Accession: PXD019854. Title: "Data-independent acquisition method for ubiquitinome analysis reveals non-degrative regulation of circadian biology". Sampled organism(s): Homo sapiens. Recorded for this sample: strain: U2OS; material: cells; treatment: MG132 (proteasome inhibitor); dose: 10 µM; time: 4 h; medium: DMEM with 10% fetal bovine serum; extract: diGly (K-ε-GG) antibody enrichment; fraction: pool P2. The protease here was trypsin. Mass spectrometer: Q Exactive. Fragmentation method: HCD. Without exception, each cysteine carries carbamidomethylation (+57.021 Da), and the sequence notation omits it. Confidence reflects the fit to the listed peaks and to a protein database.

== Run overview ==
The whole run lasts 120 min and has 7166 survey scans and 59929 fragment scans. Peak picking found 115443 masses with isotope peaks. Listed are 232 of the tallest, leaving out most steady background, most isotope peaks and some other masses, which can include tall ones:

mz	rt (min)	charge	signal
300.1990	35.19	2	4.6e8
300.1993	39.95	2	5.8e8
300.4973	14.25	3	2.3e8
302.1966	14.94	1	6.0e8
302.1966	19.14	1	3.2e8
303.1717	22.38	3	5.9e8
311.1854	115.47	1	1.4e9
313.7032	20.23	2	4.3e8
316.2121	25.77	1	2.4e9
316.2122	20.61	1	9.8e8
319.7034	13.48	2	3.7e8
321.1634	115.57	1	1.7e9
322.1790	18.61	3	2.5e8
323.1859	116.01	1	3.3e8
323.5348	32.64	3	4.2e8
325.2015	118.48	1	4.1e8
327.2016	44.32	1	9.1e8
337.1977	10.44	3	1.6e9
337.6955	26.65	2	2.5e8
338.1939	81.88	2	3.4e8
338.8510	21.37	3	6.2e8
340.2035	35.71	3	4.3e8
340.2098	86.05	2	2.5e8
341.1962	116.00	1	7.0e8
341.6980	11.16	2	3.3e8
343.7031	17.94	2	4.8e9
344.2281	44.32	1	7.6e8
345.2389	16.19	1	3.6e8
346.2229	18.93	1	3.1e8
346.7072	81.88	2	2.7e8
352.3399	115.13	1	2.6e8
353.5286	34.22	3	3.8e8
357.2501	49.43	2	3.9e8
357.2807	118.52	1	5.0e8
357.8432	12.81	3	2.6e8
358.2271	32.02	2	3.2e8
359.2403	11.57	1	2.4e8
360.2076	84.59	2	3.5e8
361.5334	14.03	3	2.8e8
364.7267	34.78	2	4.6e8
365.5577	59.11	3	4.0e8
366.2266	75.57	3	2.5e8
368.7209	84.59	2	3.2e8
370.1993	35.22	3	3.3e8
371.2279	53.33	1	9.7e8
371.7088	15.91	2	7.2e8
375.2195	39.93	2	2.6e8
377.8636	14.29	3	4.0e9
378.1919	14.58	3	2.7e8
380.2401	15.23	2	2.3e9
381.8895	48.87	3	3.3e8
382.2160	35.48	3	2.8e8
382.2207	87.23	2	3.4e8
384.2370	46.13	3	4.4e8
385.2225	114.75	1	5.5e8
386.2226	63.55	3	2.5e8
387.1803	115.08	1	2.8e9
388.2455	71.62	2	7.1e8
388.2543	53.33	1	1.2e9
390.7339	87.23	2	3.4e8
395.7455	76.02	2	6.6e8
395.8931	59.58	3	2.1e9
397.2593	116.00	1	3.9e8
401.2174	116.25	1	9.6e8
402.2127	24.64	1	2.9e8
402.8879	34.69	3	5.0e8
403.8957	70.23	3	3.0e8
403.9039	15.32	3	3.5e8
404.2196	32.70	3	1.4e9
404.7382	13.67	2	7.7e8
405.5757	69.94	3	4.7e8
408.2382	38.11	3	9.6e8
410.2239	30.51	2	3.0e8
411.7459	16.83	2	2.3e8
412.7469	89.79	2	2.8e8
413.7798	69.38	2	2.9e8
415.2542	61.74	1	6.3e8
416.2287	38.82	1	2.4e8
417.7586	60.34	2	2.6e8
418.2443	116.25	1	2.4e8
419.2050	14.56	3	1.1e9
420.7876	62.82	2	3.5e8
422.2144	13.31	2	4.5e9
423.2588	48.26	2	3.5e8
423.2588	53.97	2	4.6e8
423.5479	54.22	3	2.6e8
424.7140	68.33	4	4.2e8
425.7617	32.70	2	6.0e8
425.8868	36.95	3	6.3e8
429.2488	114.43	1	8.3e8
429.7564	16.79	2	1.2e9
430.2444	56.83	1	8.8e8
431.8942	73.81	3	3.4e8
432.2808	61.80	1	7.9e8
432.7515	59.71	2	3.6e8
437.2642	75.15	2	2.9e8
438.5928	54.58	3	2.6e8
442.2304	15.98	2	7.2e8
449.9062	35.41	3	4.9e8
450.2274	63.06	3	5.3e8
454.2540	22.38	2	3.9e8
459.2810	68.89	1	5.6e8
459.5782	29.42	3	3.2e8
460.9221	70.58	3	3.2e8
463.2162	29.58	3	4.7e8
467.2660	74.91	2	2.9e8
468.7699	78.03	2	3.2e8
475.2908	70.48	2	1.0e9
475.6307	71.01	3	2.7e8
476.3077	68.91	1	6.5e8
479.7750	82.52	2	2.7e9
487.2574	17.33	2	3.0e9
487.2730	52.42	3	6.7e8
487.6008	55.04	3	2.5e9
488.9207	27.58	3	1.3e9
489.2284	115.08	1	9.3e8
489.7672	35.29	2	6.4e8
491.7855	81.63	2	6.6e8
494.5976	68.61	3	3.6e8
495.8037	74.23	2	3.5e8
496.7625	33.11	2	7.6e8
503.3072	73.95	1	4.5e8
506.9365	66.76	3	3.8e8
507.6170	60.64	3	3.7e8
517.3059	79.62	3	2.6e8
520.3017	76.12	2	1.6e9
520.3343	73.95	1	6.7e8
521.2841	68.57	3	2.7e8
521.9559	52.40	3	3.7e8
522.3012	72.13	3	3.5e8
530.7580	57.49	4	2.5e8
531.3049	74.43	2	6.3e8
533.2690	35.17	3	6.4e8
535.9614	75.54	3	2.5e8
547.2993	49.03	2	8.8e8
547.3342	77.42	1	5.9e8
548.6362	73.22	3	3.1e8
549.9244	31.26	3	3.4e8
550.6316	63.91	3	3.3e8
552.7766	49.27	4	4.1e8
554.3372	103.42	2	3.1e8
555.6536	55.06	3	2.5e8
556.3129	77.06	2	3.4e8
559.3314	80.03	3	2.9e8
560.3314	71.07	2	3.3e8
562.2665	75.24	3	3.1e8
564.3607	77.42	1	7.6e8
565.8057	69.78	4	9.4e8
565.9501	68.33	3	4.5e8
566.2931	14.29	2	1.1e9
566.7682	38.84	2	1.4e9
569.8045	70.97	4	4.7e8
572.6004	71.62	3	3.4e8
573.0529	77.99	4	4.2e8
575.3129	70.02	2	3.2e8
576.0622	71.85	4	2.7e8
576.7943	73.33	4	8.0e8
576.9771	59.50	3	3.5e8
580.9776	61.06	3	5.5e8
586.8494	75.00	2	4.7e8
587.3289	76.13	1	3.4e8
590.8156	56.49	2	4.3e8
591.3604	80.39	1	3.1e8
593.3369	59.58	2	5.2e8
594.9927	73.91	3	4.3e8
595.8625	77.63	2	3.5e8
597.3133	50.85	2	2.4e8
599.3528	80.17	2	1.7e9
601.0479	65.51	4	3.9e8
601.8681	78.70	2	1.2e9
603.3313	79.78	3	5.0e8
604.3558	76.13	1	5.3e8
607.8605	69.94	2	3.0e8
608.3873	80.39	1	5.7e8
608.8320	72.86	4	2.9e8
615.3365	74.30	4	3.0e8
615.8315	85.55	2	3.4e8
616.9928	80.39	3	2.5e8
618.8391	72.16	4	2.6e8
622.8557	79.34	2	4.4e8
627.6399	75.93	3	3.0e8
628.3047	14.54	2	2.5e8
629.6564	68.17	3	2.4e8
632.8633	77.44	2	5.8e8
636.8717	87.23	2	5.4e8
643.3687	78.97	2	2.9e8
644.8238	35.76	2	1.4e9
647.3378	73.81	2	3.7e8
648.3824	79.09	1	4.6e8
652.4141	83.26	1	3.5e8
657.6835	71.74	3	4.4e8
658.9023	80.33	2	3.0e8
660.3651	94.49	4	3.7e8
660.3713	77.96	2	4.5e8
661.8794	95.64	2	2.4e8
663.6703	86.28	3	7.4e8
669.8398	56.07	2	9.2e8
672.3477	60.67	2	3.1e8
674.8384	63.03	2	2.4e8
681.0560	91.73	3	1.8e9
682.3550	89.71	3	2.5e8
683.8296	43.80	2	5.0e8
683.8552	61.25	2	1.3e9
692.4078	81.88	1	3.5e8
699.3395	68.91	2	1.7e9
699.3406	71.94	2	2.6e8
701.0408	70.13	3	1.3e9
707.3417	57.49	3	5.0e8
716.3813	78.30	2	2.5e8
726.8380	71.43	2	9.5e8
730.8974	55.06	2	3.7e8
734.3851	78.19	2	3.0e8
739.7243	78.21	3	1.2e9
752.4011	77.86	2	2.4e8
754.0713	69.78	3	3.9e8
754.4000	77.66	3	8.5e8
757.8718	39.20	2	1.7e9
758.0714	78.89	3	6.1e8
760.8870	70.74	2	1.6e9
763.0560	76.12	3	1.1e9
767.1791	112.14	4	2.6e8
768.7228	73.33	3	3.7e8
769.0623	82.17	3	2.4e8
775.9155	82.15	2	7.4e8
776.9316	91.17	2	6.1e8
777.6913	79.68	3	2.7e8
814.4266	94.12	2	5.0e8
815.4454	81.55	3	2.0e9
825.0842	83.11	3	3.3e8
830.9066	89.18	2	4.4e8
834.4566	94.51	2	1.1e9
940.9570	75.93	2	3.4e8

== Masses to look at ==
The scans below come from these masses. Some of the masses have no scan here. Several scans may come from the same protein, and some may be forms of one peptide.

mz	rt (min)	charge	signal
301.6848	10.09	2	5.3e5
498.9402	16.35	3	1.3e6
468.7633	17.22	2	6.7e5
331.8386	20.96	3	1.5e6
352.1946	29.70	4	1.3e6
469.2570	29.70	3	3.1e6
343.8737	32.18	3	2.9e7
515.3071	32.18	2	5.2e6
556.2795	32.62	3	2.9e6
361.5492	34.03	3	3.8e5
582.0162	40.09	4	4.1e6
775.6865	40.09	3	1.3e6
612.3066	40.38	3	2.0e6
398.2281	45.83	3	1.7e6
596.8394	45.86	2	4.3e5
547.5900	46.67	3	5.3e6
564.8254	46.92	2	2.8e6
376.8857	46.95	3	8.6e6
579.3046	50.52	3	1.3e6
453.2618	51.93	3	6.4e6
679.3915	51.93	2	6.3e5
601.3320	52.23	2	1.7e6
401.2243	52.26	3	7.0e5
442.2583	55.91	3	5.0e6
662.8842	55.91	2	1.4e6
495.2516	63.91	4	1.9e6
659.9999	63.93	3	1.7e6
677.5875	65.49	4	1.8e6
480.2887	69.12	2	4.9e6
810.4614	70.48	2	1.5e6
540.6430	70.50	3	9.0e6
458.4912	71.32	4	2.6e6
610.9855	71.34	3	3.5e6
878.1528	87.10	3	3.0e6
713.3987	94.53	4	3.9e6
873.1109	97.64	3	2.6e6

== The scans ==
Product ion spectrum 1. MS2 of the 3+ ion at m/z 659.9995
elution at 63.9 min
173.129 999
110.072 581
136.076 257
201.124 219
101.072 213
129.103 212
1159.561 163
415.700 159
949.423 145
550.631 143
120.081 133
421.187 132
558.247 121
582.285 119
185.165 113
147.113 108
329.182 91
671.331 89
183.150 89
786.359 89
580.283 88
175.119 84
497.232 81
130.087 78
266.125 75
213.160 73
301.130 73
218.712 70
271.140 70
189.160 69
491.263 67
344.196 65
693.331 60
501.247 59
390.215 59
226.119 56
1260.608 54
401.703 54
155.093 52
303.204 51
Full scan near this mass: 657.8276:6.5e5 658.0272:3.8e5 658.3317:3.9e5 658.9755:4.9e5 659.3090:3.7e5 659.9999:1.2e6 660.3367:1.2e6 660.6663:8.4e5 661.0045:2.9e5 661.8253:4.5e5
Annotated peaks: y1 = 147.113, y3 = 421.187, y4 = 558.247, y5 = 671.331, y6 = 786.359, y7 = 949.423, y9 = 1159.561, y9++ = 580.283, y10 = 1260.608, b2 = 201.124, b3 = 329.182, y1-H2O = 129.103, y1-NH3 = 130.087, a2 = 173.129, internal K(gg)T = 344.196, internal FK(gg) = 390.215, internal FK(gg)T = 491.263, imm(Q) = 101.072, imm(H) = 110.072, imm(F) = 120.081, imm(Y) = 136.076
Likeliest peptide: SIQFK(gg)TPIYDLHCNK, 99%

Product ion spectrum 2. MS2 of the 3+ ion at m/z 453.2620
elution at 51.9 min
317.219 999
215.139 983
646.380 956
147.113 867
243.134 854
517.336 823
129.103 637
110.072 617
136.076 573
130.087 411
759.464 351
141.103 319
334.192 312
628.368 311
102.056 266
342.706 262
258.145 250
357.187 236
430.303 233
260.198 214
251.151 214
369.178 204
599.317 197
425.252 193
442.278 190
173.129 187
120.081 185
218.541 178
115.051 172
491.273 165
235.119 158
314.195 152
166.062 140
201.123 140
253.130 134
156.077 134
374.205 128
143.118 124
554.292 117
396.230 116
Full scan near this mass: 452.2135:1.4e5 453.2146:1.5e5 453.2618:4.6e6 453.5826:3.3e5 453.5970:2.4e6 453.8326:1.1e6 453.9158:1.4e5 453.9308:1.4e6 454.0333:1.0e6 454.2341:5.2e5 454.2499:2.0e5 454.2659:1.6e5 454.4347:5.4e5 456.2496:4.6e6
Annotated peaks: y1 = 147.113, y2 = 260.198, y3 = 317.219, y4 = 430.303, y5 = 517.336, y6 = 646.380, y7 = 759.464, b2 = 243.134, b4 = 599.317, y1-H2O = 129.103, y1-NH3 = 130.087, y6-H2O = 628.368, a2 = 215.139, internal SI-CO = 173.129, internal SI = 201.123, internal SIG = 258.145, internal NK(gg) = 357.187, imm(E) = 102.056
Likeliest peptide: IENK(gg)IESIGLK, 99%

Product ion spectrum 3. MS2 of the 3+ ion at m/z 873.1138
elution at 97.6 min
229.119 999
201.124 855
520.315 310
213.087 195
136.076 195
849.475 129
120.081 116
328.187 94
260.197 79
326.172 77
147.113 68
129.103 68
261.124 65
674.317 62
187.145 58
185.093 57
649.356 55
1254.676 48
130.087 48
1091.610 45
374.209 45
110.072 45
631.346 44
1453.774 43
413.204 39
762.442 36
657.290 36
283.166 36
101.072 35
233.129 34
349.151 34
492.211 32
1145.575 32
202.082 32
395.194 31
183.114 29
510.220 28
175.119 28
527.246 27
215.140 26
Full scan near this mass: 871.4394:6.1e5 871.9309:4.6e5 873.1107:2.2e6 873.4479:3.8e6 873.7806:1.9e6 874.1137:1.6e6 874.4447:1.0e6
Annotated peaks: y1 = 147.113, y2 = 260.197, y4 = 520.315, y5 = 649.356, y6 = 762.442, y7 = 849.475, y8 = 1091.610, y9 = 1254.676, y11 = 1453.774, y18++ = 1145.575, b2 = 229.119, b3 = 328.187, y1-H2O = 129.103, y1-NH3 = 130.087, y5-H2O = 631.346, a2 = 201.124, internal PD-CO = 185.093, internal SN = 202.082, internal PD = 213.087, internal PY-CO = 233.129, internal PY = 261.124, internal PDL = 326.172, internal SNF = 349.151, internal PYL = 374.209, internal PDLS = 413.204, internal PDLSN = 527.246, internal PDLSNF = 674.317, imm(Q) = 101.072, imm(F) = 120.081, imm(Y) = 136.076
Likeliest peptide: DLVPDLSNFYAQYK(gg)SIEPYLK, 99%

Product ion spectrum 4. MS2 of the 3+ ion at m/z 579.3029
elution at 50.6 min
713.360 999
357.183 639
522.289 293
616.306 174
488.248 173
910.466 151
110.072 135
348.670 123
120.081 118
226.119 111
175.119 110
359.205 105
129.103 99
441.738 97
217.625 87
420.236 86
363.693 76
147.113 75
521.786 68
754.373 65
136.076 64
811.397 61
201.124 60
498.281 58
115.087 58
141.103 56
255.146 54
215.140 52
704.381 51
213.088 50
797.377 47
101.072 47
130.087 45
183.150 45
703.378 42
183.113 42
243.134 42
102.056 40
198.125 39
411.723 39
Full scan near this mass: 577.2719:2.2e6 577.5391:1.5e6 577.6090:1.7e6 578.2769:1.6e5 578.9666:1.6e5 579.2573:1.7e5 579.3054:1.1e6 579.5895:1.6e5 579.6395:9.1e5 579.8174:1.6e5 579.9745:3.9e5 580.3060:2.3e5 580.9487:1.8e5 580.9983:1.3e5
Annotated peaks: y1 = 175.119, y3 = 359.205, y4 = 488.248, y5 = 616.306, y6 = 713.360, y6++ = 357.183, b7 = 797.377, b8 = 910.466, y2-NH3 = 255.146, y6-NH3++ = 348.670, a2 = 129.103, internal PQ-CO = 198.125, internal PD = 213.088, internal EL-CO = 215.140, internal PQ = 226.119, internal EL = 243.134, internal PDGK(gg)EL = 754.373, imm(Q) = 101.072, imm(E) = 102.056
Likeliest peptide: VGPDGK(gg)ELIPQESPR, 99%

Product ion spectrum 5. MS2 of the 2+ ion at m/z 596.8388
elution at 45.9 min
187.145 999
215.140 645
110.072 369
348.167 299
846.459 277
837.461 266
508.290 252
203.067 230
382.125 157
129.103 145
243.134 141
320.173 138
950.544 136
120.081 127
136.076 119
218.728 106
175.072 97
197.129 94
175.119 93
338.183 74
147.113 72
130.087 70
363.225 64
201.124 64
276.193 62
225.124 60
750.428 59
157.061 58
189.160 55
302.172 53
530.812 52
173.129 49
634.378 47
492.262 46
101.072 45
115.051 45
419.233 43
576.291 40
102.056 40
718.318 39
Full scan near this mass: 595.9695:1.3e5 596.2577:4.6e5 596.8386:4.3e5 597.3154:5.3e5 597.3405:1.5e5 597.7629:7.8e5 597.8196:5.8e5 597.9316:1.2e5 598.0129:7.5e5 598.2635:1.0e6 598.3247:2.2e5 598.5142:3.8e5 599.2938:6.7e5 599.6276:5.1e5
Annotated peaks: y1 = 175.119, y2 = 338.183, y4 = 508.290, y5 = 750.428, y6 = 837.461, y6++ = 419.233, y7 = 950.544, b2 = 243.134, y2-H2O = 320.173, b2-H2O = 225.124, a1 = 102.056, a2 = 215.140, imm(Y) = 136.076
Likeliest peptide: ELLSK(gg)GLYR, 99%

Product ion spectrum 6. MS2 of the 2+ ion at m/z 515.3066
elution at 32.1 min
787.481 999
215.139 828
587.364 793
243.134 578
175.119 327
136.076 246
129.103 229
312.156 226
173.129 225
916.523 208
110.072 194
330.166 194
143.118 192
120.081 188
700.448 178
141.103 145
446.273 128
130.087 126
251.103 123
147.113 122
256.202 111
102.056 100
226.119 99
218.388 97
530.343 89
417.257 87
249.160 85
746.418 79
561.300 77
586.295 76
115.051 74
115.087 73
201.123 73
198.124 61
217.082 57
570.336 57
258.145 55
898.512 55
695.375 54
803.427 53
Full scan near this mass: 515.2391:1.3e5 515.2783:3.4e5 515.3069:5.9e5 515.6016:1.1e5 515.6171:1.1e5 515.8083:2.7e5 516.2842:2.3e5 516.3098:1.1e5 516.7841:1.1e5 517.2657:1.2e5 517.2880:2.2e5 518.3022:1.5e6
Annotated peaks: y1 = 175.119, y2 = 417.257, y3 = 530.343, y4 = 587.364, y5 = 700.448, y6 = 787.481, y7 = 916.523, b2 = 243.134, b3 = 330.166, y4-NH3 = 570.336, y7-H2O = 898.512, b3-H2O = 312.156, a2 = 215.139, internal SI-CO = 173.129, internal SI = 201.123, internal ES = 217.082, internal SIG = 258.145, imm(E) = 102.056
Likeliest peptide: IESIGLK(gg)R, 99%

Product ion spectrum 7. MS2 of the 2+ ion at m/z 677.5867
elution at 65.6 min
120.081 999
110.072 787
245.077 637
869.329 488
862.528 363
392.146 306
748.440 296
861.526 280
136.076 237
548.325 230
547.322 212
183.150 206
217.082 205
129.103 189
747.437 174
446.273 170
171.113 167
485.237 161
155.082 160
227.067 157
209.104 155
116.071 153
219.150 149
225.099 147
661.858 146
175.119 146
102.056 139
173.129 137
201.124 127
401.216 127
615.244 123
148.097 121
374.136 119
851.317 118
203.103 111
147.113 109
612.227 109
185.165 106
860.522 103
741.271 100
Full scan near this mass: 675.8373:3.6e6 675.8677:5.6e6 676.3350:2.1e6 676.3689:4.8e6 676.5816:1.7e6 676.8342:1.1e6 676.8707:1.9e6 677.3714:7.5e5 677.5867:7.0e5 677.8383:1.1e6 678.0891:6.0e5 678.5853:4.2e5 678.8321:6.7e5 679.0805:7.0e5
Annotated peaks: none made
Likeliest peptide: no peptide assigned

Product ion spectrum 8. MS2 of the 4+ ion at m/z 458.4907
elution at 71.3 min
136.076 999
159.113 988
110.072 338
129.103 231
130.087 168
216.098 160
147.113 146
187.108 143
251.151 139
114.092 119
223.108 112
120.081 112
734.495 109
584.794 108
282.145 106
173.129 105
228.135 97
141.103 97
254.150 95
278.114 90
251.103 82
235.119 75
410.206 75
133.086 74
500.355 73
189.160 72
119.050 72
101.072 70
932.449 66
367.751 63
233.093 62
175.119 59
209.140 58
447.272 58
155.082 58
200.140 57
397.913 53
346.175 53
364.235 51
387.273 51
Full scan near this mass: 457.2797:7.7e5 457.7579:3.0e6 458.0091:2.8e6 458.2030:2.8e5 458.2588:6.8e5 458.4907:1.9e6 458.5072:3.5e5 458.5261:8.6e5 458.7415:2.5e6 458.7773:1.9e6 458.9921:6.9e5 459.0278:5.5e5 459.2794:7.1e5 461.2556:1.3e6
Annotated peaks: y1 = 147.113, y8 = 932.449, y10++ = 584.794, b2 = 187.108, y1-H2O = 129.103, y1-NH3 = 130.087, a2 = 159.113, internal YS-CO = 223.108, internal YS-H2O = 233.093, internal YS = 251.103, internal LH = 251.151, internal ILH = 364.235, imm(H) = 110.072, imm(F) = 120.081, imm(Y) = 136.076
Likeliest peptide: SVYSILHVGDHTEFVK, 90%

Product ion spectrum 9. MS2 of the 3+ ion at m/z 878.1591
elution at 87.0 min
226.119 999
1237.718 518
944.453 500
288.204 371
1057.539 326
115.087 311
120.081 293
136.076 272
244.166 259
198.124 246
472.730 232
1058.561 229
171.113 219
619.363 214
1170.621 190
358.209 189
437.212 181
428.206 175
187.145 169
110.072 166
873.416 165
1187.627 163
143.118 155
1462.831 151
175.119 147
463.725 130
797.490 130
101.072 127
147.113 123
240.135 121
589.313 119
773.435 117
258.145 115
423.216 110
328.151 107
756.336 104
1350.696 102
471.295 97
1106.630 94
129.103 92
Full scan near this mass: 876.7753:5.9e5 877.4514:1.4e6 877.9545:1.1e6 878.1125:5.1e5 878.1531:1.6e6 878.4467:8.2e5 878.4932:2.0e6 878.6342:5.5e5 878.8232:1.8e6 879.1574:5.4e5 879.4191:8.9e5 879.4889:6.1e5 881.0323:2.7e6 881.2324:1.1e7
Annotated peaks: y1 = 147.113, y2 = 244.166, y3 = 358.209, y4 = 471.295, y7 = 797.490, y11 = 1237.718, y11++ = 619.363, y13 = 1462.831, b8 = 873.416, b8++ = 437.212, b9 = 944.453, b9++ = 472.730, b10 = 1057.539, b11 = 1170.621, y1-H2O = 129.103, b6-H2O++ = 328.151, b7-H2O = 756.336, b8-H2O++ = 428.206, b9-H2O++ = 463.725, b11-CH4SO = 1106.630, internal VA-CO = 143.118, internal VA = 171.113, internal PQ-CO = 198.124, internal PQ = 226.119, imm(Q) = 101.072, imm(H) = 110.072
Likeliest peptide: VHTSTM(ox)TVAILPQPTEINLVINPK, 90%

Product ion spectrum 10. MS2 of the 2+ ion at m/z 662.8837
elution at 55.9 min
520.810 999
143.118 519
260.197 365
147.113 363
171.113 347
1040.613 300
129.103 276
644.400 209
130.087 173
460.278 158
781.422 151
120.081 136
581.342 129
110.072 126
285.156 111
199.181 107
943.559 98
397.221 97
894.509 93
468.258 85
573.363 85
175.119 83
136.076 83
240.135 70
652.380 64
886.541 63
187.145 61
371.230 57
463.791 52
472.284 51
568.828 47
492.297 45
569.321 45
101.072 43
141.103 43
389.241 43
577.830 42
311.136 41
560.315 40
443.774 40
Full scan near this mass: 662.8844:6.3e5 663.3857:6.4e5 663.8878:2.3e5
Annotated peaks: y1 = 147.113, y2 = 260.197, y3 = 389.241, y4 = 460.278, y5 = 573.363, y6 = 644.400, y7 = 886.541, y7++ = 443.774, y8 = 943.559, y8++ = 472.284, y9 = 1040.613, y9++ = 520.810, y10++ = 577.830, b2 = 171.113, b3 = 285.156, y1-H2O = 129.103, y1-NH3 = 130.087, y3-H2O = 371.230, y10-H2O++ = 568.828, y10-NH3++ = 569.321, a2 = 143.118, internal PGK(gg) = 397.221, internal PGK(gg)A = 468.258, internal PGK(gg)AI = 581.342, internal PGK(gg)AIA = 652.380
Likeliest peptide: GLNPGK(gg)AIAEIK, 99%

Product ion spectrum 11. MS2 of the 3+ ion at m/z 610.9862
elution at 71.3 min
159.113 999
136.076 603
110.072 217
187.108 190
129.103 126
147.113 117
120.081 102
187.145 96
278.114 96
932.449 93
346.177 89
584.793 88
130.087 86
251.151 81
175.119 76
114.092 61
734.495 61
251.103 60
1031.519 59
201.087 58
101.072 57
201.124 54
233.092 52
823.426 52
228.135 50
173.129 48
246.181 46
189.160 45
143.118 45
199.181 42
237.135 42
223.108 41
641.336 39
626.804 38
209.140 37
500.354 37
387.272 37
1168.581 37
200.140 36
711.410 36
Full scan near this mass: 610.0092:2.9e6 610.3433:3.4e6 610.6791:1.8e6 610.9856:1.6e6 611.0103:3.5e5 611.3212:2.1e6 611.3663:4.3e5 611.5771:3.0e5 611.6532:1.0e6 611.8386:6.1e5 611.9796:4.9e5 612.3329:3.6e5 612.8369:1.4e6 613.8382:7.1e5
The same neutral mass as scan 8, at another charge and at about the same time. Recurring here: scan 8's b2, y1, y8 and y10++.
Annotated peaks: y1 = 147.113, y2 = 246.181, y8 = 932.449, y9 = 1031.519, y10 = 1168.581, y10++ = 584.793, y11++ = 641.336, b2 = 187.108, y1-H2O = 129.103, y1-NH3 = 130.087, a2 = 159.113, internal SI-CO = 173.129, internal SI = 201.124, internal HV-CO = 209.140, internal YS-CO = 223.108, internal YS-H2O = 233.092, internal HV = 237.135, internal YS = 251.103, internal LH = 251.151, imm(H) = 110.072, imm(F) = 120.081, imm(Y) = 136.076
Likeliest peptide: SVYSILHVGDHTEFVK, 90%

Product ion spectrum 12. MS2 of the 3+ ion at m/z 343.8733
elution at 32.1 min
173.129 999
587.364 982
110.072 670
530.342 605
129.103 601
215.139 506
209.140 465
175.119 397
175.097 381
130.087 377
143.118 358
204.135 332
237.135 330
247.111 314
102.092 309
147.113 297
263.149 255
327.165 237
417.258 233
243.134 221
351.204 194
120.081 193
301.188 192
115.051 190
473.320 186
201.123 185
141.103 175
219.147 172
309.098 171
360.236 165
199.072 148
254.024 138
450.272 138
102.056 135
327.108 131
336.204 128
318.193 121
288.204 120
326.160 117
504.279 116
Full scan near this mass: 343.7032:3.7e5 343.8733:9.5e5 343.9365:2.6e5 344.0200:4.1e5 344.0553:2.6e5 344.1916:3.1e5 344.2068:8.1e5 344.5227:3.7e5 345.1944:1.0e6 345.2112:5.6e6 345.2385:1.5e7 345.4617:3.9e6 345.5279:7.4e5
Same neutral mass as scan 6, in a different charge state and at about the same time. Recurring here: scan 6's b2, y1, y2, y3 and y4.
Annotated peaks: y1 = 175.119, y2 = 417.258, y3 = 530.342, y4 = 587.364, b2 = 243.134, a2 = 215.139, imm(E) = 102.056
Likeliest peptide: IESIGLK(gg)R, 99%

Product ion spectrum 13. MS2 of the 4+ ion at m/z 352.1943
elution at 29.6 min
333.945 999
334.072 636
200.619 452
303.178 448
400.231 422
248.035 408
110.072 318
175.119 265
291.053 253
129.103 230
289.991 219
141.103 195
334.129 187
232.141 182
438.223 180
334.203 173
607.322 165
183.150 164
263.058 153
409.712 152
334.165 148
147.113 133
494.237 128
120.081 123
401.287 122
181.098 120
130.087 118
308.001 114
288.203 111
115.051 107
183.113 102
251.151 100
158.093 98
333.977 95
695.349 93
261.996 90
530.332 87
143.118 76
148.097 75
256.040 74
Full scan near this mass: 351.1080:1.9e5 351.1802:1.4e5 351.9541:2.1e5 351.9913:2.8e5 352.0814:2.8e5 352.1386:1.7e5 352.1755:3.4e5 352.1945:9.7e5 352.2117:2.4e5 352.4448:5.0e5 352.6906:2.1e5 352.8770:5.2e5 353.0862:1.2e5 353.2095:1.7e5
Annotated peaks: y1 = 175.119, y2 = 232.141, y3 = 303.178, y4 = 400.231, y4++ = 200.619, b5 = 695.349, y1-NH3 = 158.093, b7-H2O++ = 438.223, b11-H2O++ = 607.322, imm(H) = 110.072
Likeliest peptide: K(gg)SDLHPTLPAGR, 90%

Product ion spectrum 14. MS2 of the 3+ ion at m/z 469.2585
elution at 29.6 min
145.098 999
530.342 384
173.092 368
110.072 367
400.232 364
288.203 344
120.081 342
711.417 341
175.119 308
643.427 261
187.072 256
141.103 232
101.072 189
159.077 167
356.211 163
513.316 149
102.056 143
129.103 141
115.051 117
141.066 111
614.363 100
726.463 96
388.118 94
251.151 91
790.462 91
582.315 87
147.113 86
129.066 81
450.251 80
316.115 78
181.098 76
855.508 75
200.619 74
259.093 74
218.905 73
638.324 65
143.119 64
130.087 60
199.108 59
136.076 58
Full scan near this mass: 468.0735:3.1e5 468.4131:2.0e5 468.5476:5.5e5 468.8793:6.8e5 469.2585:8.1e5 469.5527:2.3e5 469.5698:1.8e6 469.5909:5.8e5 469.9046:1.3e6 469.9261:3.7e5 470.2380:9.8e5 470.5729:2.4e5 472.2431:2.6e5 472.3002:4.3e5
The same neutral mass as scan 13, at another charge and at about the same time. Recurring here: that scan's y1, y4 and y4++.
Annotated peaks: y1 = 175.119, y4 = 400.232, y4++ = 200.619, y5 = 513.316, y6 = 614.363, y7 = 711.417, y7++ = 356.211, y11++ = 582.315, imm(H) = 110.072
Likeliest peptide: K(gg)SDLHPTLPAGR, 99%

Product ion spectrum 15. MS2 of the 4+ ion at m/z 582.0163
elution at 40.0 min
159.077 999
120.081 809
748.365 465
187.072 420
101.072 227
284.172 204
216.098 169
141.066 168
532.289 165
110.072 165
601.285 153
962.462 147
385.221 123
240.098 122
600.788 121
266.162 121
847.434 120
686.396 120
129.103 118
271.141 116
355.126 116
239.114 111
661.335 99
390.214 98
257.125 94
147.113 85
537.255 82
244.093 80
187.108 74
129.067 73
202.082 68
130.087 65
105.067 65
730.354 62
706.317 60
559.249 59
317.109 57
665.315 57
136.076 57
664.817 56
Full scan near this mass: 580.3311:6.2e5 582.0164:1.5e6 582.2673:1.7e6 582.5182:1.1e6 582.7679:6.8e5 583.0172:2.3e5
Annotated peaks: y1 = 147.113, y2 = 284.172, y3 = 385.221, y4 = 532.289, y5 = 661.335, y6 = 748.365, y7 = 847.434, y8 = 962.462, b2 = 187.072, y1-H2O = 129.103, y1-NH3 = 130.087, y2-H2O = 266.162, y6-H2O = 730.354, y9-NH3++ = 537.255, y10-H2O++ = 600.788, y10-NH3++ = 601.285, y11-H2O++ = 664.817, y11-NH3++ = 665.315, b4-NH3 = 559.249, a2 = 159.077, internal VS = 187.108, internal SN = 202.082, internal SQ = 216.098, internal TH = 239.114, internal QD = 244.093, internal QQ = 257.125, internal SND = 317.109, internal FK(gg) = 390.214, imm(Q) = 101.072, imm(H) = 110.072, imm(F) = 120.081
Likeliest peptide: DAFK(gg)SNDSQQQDVSEFTHK, 99%

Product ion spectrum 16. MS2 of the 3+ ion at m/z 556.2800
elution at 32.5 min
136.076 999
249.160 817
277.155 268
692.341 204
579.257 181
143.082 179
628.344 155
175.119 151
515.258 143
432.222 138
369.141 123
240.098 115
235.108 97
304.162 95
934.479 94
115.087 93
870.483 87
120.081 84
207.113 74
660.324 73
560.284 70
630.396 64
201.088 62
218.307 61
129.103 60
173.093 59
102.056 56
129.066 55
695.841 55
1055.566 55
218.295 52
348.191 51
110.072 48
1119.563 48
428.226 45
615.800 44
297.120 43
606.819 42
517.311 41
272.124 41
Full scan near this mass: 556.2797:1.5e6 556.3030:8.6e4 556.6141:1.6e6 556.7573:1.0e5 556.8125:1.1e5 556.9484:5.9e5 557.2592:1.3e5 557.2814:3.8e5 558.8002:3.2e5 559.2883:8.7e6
Annotated peaks: y1 = 175.119, y2 = 304.162, y3 = 432.222, y4 = 579.257, y5 = 692.341, y6 = 934.479, y8 = 1119.563, y8++ = 560.284, y10++ = 660.324, y11++ = 695.841, b2 = 277.155, b3 = 348.191, y4-CH4SO = 515.258, y5-CH4SO = 628.344, y6-CH4SO = 870.483, y8-CH4SO = 1055.566, y9-H2O++ = 615.800, a2 = 249.160, internal AA-CO = 115.087, internal AA = 143.082, internal AE-CO = 173.093, internal AE = 201.088, internal YA-CO = 207.113, internal YA = 235.108, internal AAE = 272.124, internal GQK(gg) = 428.226, imm(E) = 102.056, imm(Y) = 136.076
Likeliest peptide: LYAAEGQK(gg)LM(ox)QER, 99%

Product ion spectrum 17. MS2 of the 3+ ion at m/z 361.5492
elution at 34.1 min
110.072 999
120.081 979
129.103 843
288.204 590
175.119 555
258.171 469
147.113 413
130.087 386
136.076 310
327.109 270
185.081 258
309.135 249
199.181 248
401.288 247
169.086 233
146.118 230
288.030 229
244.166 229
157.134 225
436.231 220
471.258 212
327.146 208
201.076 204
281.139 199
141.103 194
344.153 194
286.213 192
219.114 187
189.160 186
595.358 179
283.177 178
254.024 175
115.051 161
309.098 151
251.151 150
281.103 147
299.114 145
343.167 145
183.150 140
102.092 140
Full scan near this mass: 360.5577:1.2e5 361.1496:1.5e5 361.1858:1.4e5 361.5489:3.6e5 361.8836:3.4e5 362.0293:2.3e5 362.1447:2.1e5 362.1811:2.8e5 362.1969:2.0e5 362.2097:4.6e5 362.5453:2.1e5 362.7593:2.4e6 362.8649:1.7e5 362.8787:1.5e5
Annotated peaks: y1 = 175.119, y2 = 288.204, y3 = 401.288, y4++ = 258.171, b3 = 471.258, y5-NH3 = 595.358
Likeliest peptide: LK(gg)DPNIIR, 98%

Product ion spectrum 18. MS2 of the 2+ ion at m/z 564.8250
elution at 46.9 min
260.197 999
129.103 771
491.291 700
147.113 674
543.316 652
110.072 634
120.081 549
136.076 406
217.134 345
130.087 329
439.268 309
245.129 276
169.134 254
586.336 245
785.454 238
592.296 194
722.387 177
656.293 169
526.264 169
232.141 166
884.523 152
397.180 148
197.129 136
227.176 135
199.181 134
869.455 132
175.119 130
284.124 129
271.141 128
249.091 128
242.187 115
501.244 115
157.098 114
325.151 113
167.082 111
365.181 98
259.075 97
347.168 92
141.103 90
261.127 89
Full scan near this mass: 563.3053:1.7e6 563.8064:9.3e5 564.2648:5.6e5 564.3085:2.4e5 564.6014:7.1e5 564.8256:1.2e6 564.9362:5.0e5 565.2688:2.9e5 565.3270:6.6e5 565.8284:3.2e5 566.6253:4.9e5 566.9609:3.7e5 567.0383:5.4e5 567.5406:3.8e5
Annotated peaks: y1 = 147.113, y2 = 260.197, y5 = 543.316, y6 = 785.454, y7 = 884.523, y8++ = 491.291, b2 = 245.129, b4 = 586.336, b7 = 869.455, y1-H2O = 129.103, y1-NH3 = 130.087, y2-H2O = 242.187, a2 = 217.134, internal PV-CO = 169.134, internal PV = 197.129, internal PAD = 284.124, internal PVK(gg) = 439.268, internal K(gg)PAD = 526.264, internal PVK(gg)PAD = 722.387, imm(F) = 120.081
Likeliest peptide: FPVK(gg)PADLK, 99%

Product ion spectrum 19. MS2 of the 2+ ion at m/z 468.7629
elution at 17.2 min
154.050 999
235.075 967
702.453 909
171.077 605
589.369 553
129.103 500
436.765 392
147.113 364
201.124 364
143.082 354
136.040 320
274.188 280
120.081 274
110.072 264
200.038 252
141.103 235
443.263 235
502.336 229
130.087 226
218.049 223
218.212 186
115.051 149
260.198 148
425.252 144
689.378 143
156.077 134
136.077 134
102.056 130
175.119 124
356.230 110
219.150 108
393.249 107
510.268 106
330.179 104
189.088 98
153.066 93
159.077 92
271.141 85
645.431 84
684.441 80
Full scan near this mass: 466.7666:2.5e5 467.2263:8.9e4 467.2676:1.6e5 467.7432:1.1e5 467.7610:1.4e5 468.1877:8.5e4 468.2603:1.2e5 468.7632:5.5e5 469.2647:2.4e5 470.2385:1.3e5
Annotated peaks: y1 = 147.113, y2 = 260.198, y3 = 502.336, y4 = 589.369, y5 = 702.453, y6++ = 425.252, b2 = 235.075, y1-H2O = 129.103, y1-NH3 = 130.087, y5-H2O = 684.441, y6-CH4SO++ = 393.249, b2-CH4SO = 171.077, parent-CH4SO++ = 436.765, internal LSK(gg) = 443.263
Likeliest peptide: SM(ox)LSK(gg)LK, 90%; alternatively SM(ox)ISK(gg)LK, 10%

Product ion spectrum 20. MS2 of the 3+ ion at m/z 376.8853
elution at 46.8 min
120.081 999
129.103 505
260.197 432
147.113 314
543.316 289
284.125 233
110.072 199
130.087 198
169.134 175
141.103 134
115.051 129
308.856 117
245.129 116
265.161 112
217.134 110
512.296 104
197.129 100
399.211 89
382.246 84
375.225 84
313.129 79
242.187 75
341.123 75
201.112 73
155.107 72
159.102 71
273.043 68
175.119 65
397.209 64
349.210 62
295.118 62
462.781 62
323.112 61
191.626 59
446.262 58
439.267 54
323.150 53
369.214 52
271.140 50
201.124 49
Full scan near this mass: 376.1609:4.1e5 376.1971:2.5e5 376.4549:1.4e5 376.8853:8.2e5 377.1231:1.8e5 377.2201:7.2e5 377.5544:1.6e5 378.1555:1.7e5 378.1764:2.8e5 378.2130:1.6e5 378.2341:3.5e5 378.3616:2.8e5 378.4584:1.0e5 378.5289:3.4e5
Same neutral mass as scan 18, at another charge and at about the same time. The peaks in common include that scan's b2, y1, y2 and y5.
Annotated peaks: y1 = 147.113, y2 = 260.197, y3 = 375.225, y4 = 446.262, y5 = 543.316, b2 = 245.129, y1-H2O = 129.103, y1-NH3 = 130.087, y2-H2O = 242.187, a2 = 217.134, internal PV-CO = 169.134, internal PV = 197.129, internal PAD = 284.125, internal PADL = 397.209, internal PVK(gg) = 439.267, imm(F) = 120.081
Likeliest peptide: FPVK(gg)PADLK, 99%

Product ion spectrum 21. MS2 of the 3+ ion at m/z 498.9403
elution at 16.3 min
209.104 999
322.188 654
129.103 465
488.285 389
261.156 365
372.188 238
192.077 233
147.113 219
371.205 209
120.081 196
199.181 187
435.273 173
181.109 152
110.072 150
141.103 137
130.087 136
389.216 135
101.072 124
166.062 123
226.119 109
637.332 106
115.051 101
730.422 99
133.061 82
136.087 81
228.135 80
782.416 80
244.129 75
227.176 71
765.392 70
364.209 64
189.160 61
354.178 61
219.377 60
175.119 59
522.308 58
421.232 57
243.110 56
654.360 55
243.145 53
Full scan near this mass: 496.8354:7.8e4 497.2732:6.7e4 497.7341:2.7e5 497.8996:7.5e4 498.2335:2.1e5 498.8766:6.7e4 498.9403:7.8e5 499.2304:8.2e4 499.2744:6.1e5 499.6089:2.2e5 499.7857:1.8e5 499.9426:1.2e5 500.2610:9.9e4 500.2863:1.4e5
Annotated peaks: y1 = 147.113, y2 = 261.156, y3 = 389.216, y4 = 488.285, y5 = 730.422, b2 = 209.104, b3 = 322.188, b4 = 435.273, b5 = 522.308, b6 = 637.332, b7 = 765.392, y1-H2O = 129.103, y1-NH3 = 130.087, y2-H2O = 243.145, y2-NH3 = 244.129, y3-H2O = 371.205, y3-NH3 = 372.188, y6-NH3++ = 421.232, a2 = 181.109, internal II-CO = 199.181, internal II = 227.176, internal VQ = 228.135, internal QN = 243.110, imm(Q) = 101.072, imm(H) = 110.072
Likeliest peptide: AHIISDQK(gg)VQNK, 99%

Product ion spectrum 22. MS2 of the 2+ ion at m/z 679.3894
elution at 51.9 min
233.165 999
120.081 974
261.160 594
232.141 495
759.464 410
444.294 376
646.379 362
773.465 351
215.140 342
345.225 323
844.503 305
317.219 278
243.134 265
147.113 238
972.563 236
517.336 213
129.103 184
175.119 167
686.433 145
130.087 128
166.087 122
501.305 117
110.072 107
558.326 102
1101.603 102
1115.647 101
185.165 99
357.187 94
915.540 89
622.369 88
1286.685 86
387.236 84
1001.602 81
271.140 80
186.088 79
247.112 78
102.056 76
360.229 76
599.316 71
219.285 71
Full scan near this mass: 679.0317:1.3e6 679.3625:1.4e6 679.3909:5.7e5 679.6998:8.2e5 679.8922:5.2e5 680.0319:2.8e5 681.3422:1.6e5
The same neutral mass as scan 2, at another charge and at about the same time. Recurring here: scan 2's b2, b4, y1, y3, y5, y6 and y7.
Annotated peaks: y1 = 147.113, y3 = 317.219, y5 = 517.336, y6 = 646.379, y7 = 759.464, y8 = 1001.602, y8++ = 501.305, y9 = 1115.647, y9++ = 558.326, b2 = 243.134, b4 = 599.316, y1-H2O = 129.103, y1-NH3 = 130.087, a2 = 215.140, imm(E) = 102.056
Likeliest peptide: IENK(gg)IESIGLK, 99%

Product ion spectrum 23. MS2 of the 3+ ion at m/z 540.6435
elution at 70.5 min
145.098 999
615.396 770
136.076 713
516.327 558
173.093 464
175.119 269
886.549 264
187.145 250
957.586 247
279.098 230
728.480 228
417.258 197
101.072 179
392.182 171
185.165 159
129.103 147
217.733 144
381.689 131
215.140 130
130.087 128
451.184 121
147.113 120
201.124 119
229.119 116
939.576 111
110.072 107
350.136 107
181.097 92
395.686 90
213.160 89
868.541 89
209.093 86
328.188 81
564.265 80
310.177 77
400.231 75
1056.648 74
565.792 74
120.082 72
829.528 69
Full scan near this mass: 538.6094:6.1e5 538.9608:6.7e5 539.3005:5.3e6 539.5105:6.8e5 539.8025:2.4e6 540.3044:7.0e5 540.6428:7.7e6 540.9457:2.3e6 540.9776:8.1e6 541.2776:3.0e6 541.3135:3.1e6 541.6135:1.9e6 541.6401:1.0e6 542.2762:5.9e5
Annotated peaks: y1 = 175.119, y2 = 417.258, y3 = 516.327, y4 = 615.396, y5 = 728.480, y6 = 829.528, y7 = 886.549, y8 = 957.586, y9 = 1056.648, b2 = 173.093, b4 = 451.184, b5 = 564.265, y2-NH3 = 400.231, y7-H2O = 868.541, y8-H2O = 939.576, a2 = 145.098, internal IV-CO = 185.165, internal TI-CO = 187.145, internal DI-CO = 201.124, internal IV = 213.160, internal TI = 215.140, internal DI = 229.119, internal YD = 279.098, internal DIV = 328.188, internal AYD = 350.136, internal YDI = 392.182, imm(Y) = 136.076
Likeliest peptide: TAYDIVAGTIVVK(gg)R, 99%

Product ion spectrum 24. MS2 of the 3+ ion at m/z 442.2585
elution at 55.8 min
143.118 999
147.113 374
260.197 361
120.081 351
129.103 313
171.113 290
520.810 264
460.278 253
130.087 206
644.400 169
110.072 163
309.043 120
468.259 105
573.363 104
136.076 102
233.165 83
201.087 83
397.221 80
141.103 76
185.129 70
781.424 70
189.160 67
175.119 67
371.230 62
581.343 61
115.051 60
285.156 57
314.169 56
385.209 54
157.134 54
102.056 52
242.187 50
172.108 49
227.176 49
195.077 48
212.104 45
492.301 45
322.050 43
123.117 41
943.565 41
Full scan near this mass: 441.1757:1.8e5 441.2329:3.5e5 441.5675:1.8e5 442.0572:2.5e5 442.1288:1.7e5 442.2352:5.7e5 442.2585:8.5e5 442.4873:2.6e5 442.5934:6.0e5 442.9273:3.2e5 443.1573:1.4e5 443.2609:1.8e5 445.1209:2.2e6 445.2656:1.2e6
Same neutral mass as scan 10, in a different charge state and at about the same time. Recurring here: scan 10's b3, y1, y2, y4, y5, y6, y8 and y9++.
Annotated peaks: y1 = 147.113, y2 = 260.197, y4 = 460.278, y5 = 573.363, y6 = 644.400, y8 = 943.565, y9++ = 520.810, b2 = 171.113, b3 = 285.156, y1-H2O = 129.103, y1-NH3 = 130.087, y2-H2O = 242.187, y3-H2O = 371.230, a2 = 143.118, internal AI-CO = 157.134, internal AI = 185.129, internal AE = 201.087, internal NP = 212.104, internal AIAE = 385.209, internal PGK(gg) = 397.221, internal PGK(gg)A = 468.259, internal PGK(gg)AI = 581.343, imm(E) = 102.056
Likeliest peptide: GLNPGK(gg)AIAEIK, 99%

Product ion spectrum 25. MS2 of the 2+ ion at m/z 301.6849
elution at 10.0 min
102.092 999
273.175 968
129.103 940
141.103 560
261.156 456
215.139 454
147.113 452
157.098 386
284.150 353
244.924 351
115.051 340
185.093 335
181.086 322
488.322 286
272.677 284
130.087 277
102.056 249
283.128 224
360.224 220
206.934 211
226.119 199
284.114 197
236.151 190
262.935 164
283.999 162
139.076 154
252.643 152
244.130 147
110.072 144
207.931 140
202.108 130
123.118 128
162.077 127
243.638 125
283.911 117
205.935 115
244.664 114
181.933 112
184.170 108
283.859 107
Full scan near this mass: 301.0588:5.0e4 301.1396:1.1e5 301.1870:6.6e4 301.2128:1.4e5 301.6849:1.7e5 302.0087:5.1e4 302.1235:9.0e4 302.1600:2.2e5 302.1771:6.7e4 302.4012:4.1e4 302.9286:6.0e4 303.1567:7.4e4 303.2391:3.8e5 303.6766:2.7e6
Annotated peaks: none made
Likeliest peptide: no peptide assigned

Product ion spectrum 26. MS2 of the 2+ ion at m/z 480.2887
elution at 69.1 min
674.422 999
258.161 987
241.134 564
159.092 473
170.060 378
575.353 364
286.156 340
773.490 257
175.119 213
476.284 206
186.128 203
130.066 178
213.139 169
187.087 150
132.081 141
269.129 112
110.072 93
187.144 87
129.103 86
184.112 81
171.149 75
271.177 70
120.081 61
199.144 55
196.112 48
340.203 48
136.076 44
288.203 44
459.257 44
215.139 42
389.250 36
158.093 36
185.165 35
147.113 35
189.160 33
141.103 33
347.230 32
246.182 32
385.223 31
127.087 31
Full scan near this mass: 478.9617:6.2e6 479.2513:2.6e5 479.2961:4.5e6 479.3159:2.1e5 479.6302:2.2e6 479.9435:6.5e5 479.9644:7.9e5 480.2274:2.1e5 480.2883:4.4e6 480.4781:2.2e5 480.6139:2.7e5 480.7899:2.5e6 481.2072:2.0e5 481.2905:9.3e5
Annotated peaks: y1 = 175.119, y2 = 288.203, y3 = 389.250, y4 = 476.284, y5 = 575.353, y6 = 674.422, y7 = 773.490, b2 = 286.156, b3 = 385.223, y1-NH3 = 158.093, y2-NH3 = 271.177, y4-NH3 = 459.257, a2 = 258.161, internal VV-CO = 171.149, internal TL-CO = 187.144, internal VV = 199.144, internal TL = 215.139, imm(W) = 159.092
Likeliest peptide: WVVVSTLR, 99%

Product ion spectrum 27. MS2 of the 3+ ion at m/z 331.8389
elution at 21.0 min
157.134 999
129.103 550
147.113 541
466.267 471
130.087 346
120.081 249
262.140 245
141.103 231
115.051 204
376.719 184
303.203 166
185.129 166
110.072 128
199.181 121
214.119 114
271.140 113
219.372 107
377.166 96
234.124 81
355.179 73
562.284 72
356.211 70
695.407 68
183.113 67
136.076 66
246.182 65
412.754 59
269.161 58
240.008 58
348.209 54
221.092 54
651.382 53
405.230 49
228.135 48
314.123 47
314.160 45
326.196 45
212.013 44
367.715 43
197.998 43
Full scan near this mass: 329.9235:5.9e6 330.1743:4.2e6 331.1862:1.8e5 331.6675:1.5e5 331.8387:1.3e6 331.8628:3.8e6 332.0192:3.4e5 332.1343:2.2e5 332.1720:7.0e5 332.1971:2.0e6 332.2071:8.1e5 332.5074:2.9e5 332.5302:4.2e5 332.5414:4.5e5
Annotated peaks: y1 = 147.113, y2 = 262.140, y3 = 377.166, b2 = 228.135, y1-H2O = 129.103, y1-NH3 = 130.087, imm(F) = 120.081
Likeliest peptide: LNFK(gg)DDK, 70%

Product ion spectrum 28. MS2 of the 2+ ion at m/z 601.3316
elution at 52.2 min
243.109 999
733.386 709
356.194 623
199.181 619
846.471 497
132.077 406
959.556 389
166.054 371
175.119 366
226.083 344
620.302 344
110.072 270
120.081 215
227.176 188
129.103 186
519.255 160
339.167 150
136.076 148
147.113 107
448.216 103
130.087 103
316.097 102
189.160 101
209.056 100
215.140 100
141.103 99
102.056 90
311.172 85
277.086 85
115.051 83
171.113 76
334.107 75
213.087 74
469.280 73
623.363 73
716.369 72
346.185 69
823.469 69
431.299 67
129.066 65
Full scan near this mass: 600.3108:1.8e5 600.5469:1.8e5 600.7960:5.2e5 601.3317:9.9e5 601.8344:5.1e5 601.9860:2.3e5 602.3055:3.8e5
Annotated peaks: y1 = 175.119, y4 = 448.216, y5 = 519.255, y6 = 620.302, y7 = 733.386, y8 = 846.471, y9 = 959.556, b2 = 243.109, b3 = 356.194, b4 = 469.280, b2-NH3 = 226.083, b3-NH3 = 339.167, b8-H2O = 823.469, internal LI-CO = 199.181, internal LT = 215.140, internal LI = 227.176
Likeliest peptide: NQLILTASADR, 99%

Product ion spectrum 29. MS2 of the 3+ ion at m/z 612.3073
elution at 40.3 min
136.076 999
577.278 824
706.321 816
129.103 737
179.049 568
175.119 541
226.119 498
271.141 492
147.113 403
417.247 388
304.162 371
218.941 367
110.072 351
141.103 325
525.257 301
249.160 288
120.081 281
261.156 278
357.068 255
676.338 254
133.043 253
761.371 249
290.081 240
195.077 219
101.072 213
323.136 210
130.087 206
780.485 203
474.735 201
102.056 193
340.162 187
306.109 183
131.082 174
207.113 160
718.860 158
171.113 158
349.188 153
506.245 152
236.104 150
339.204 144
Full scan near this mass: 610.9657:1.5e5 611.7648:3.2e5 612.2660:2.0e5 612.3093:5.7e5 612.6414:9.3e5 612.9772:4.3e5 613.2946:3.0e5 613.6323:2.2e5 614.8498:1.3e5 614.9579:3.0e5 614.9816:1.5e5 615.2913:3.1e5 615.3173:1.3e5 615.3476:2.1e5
Annotated peaks: y1 = 147.113, y2 = 261.156, y2++ = 131.082, y6 = 761.371, y1-H2O = 129.103, y1-NH3 = 130.087, imm(E) = 102.056, imm(H) = 110.072, imm(Y) = 136.076
Likeliest peptide: AK(gg)LYSM(ox)HLEEEINK, 60%

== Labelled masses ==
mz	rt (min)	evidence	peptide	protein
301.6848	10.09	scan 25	no label	-
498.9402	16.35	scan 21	AHIISDQK(gg)VQNK	CUL4B
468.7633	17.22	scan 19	SM(ox)LSK(gg)LK	CUL4B (or a close relative)
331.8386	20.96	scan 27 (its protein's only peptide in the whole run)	LNFK(gg)DDK (uncertain)	RYR2 (or a close relative), if the peptide is right (rests on one peptide)
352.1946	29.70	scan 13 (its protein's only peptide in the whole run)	K(gg)SDLHPTLPAGR	TMEM30A (rests on one peptide)
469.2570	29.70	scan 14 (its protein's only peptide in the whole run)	K(gg)SDLHPTLPAGR	TMEM30A (rests on one peptide)
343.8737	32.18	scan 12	IESIGLK(gg)R	PRAF2
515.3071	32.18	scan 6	IESIGLK(gg)R	PRAF2
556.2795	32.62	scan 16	LYAAEGQK(gg)LM(ox)QER	CUL4B
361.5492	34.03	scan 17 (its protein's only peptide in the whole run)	LK(gg)DPNIIR	DDR1 (rests on one peptide)
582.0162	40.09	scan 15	DAFK(gg)SNDSQQQDVSEFTHK	USP25
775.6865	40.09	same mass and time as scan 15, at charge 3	DAFK(gg)SNDSQQQDVSEFTHK	USP25
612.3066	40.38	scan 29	AK(gg)LYSM(ox)HLEEEINK (uncertain)	MTRF1L, if the peptide is right
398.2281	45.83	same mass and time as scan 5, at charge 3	ELLSK(gg)GLYR	USP25
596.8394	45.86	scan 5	ELLSK(gg)GLYR	USP25
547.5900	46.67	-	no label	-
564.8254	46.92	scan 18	FPVK(gg)PADLK	CUL4B
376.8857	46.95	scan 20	FPVK(gg)PADLK	CUL4B
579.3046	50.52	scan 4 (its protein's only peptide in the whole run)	VGPDGK(gg)ELIPQESPR	ESS2 (rests on one peptide)
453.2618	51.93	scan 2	IENK(gg)IESIGLK	PRAF2
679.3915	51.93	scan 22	IENK(gg)IESIGLK	PRAF2
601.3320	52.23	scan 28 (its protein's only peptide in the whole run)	NQLILTASADR	WDR41 (rests on one peptide)
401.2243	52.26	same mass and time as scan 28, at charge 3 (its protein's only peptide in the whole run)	NQLILTASADR	WDR41 (rests on one peptide)
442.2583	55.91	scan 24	GLNPGK(gg)AIAEIK	SDHB
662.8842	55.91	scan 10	GLNPGK(gg)AIAEIK	SDHB
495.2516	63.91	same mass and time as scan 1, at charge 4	SIQFK(gg)TPIYDLHCNK	BCAS3
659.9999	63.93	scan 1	SIQFK(gg)TPIYDLHCNK	BCAS3
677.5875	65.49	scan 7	no label	-
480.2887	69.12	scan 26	WVVVSTLR	BCAS3
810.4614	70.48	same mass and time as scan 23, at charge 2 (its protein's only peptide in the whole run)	TAYDIVAGTIVVK(gg)R	FAM8A1 (rests on one peptide)
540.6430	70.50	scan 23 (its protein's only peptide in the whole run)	TAYDIVAGTIVVK(gg)R	FAM8A1 (rests on one peptide)
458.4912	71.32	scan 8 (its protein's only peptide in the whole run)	SVYSILHVGDHTEFVK	NCOA2 (rests on one peptide)
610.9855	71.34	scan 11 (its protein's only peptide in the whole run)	SVYSILHVGDHTEFVK	NCOA2 (rests on one peptide)
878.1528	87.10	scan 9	VHTSTM(ox)TVAILPQPTEINLVINPK	MTRF1L
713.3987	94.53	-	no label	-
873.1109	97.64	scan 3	DLVPDLSNFYAQYK(gg)SIEPYLK	SDHB

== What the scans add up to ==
- Scans 1 and 26: 2 peptides of BCAS3 microtubule associated cell migration factor (BCAS3, Q9H6U6). These scans cover residues 180-194 and 419-426 of its 928 residues.
- Scans 2, 6, 12 and 22: 2 peptides of PRA1 family protein 2 (PRAF2, O60831). These scans cover residues 149-160 of its 178 residues.
- Scans 3, 10 and 24: 2 peptides of Succinate dehydrogenase [ubiquinone] iron-sulfur subunit, mitochondrial (SDHB, P21912). These scans cover residues 138-158 and 256-267 of its 280 residues.
- Scans 5 and 15: 2 peptides of Ubiquitin carboxyl-terminal hydrolase 25 (USP25, Q9UHP3). These scans cover residues 251-269 and 909-917 of its 1055 residues.
- Scans 16, 18, 19, 20 and 21: 4 peptides of Cullin-4B (CUL4B, Q13620). These scans cover residues 334-345, 396-408, 628-634 and 879-887 of its 913 residues. 1 of the peptides could also come from a close relative.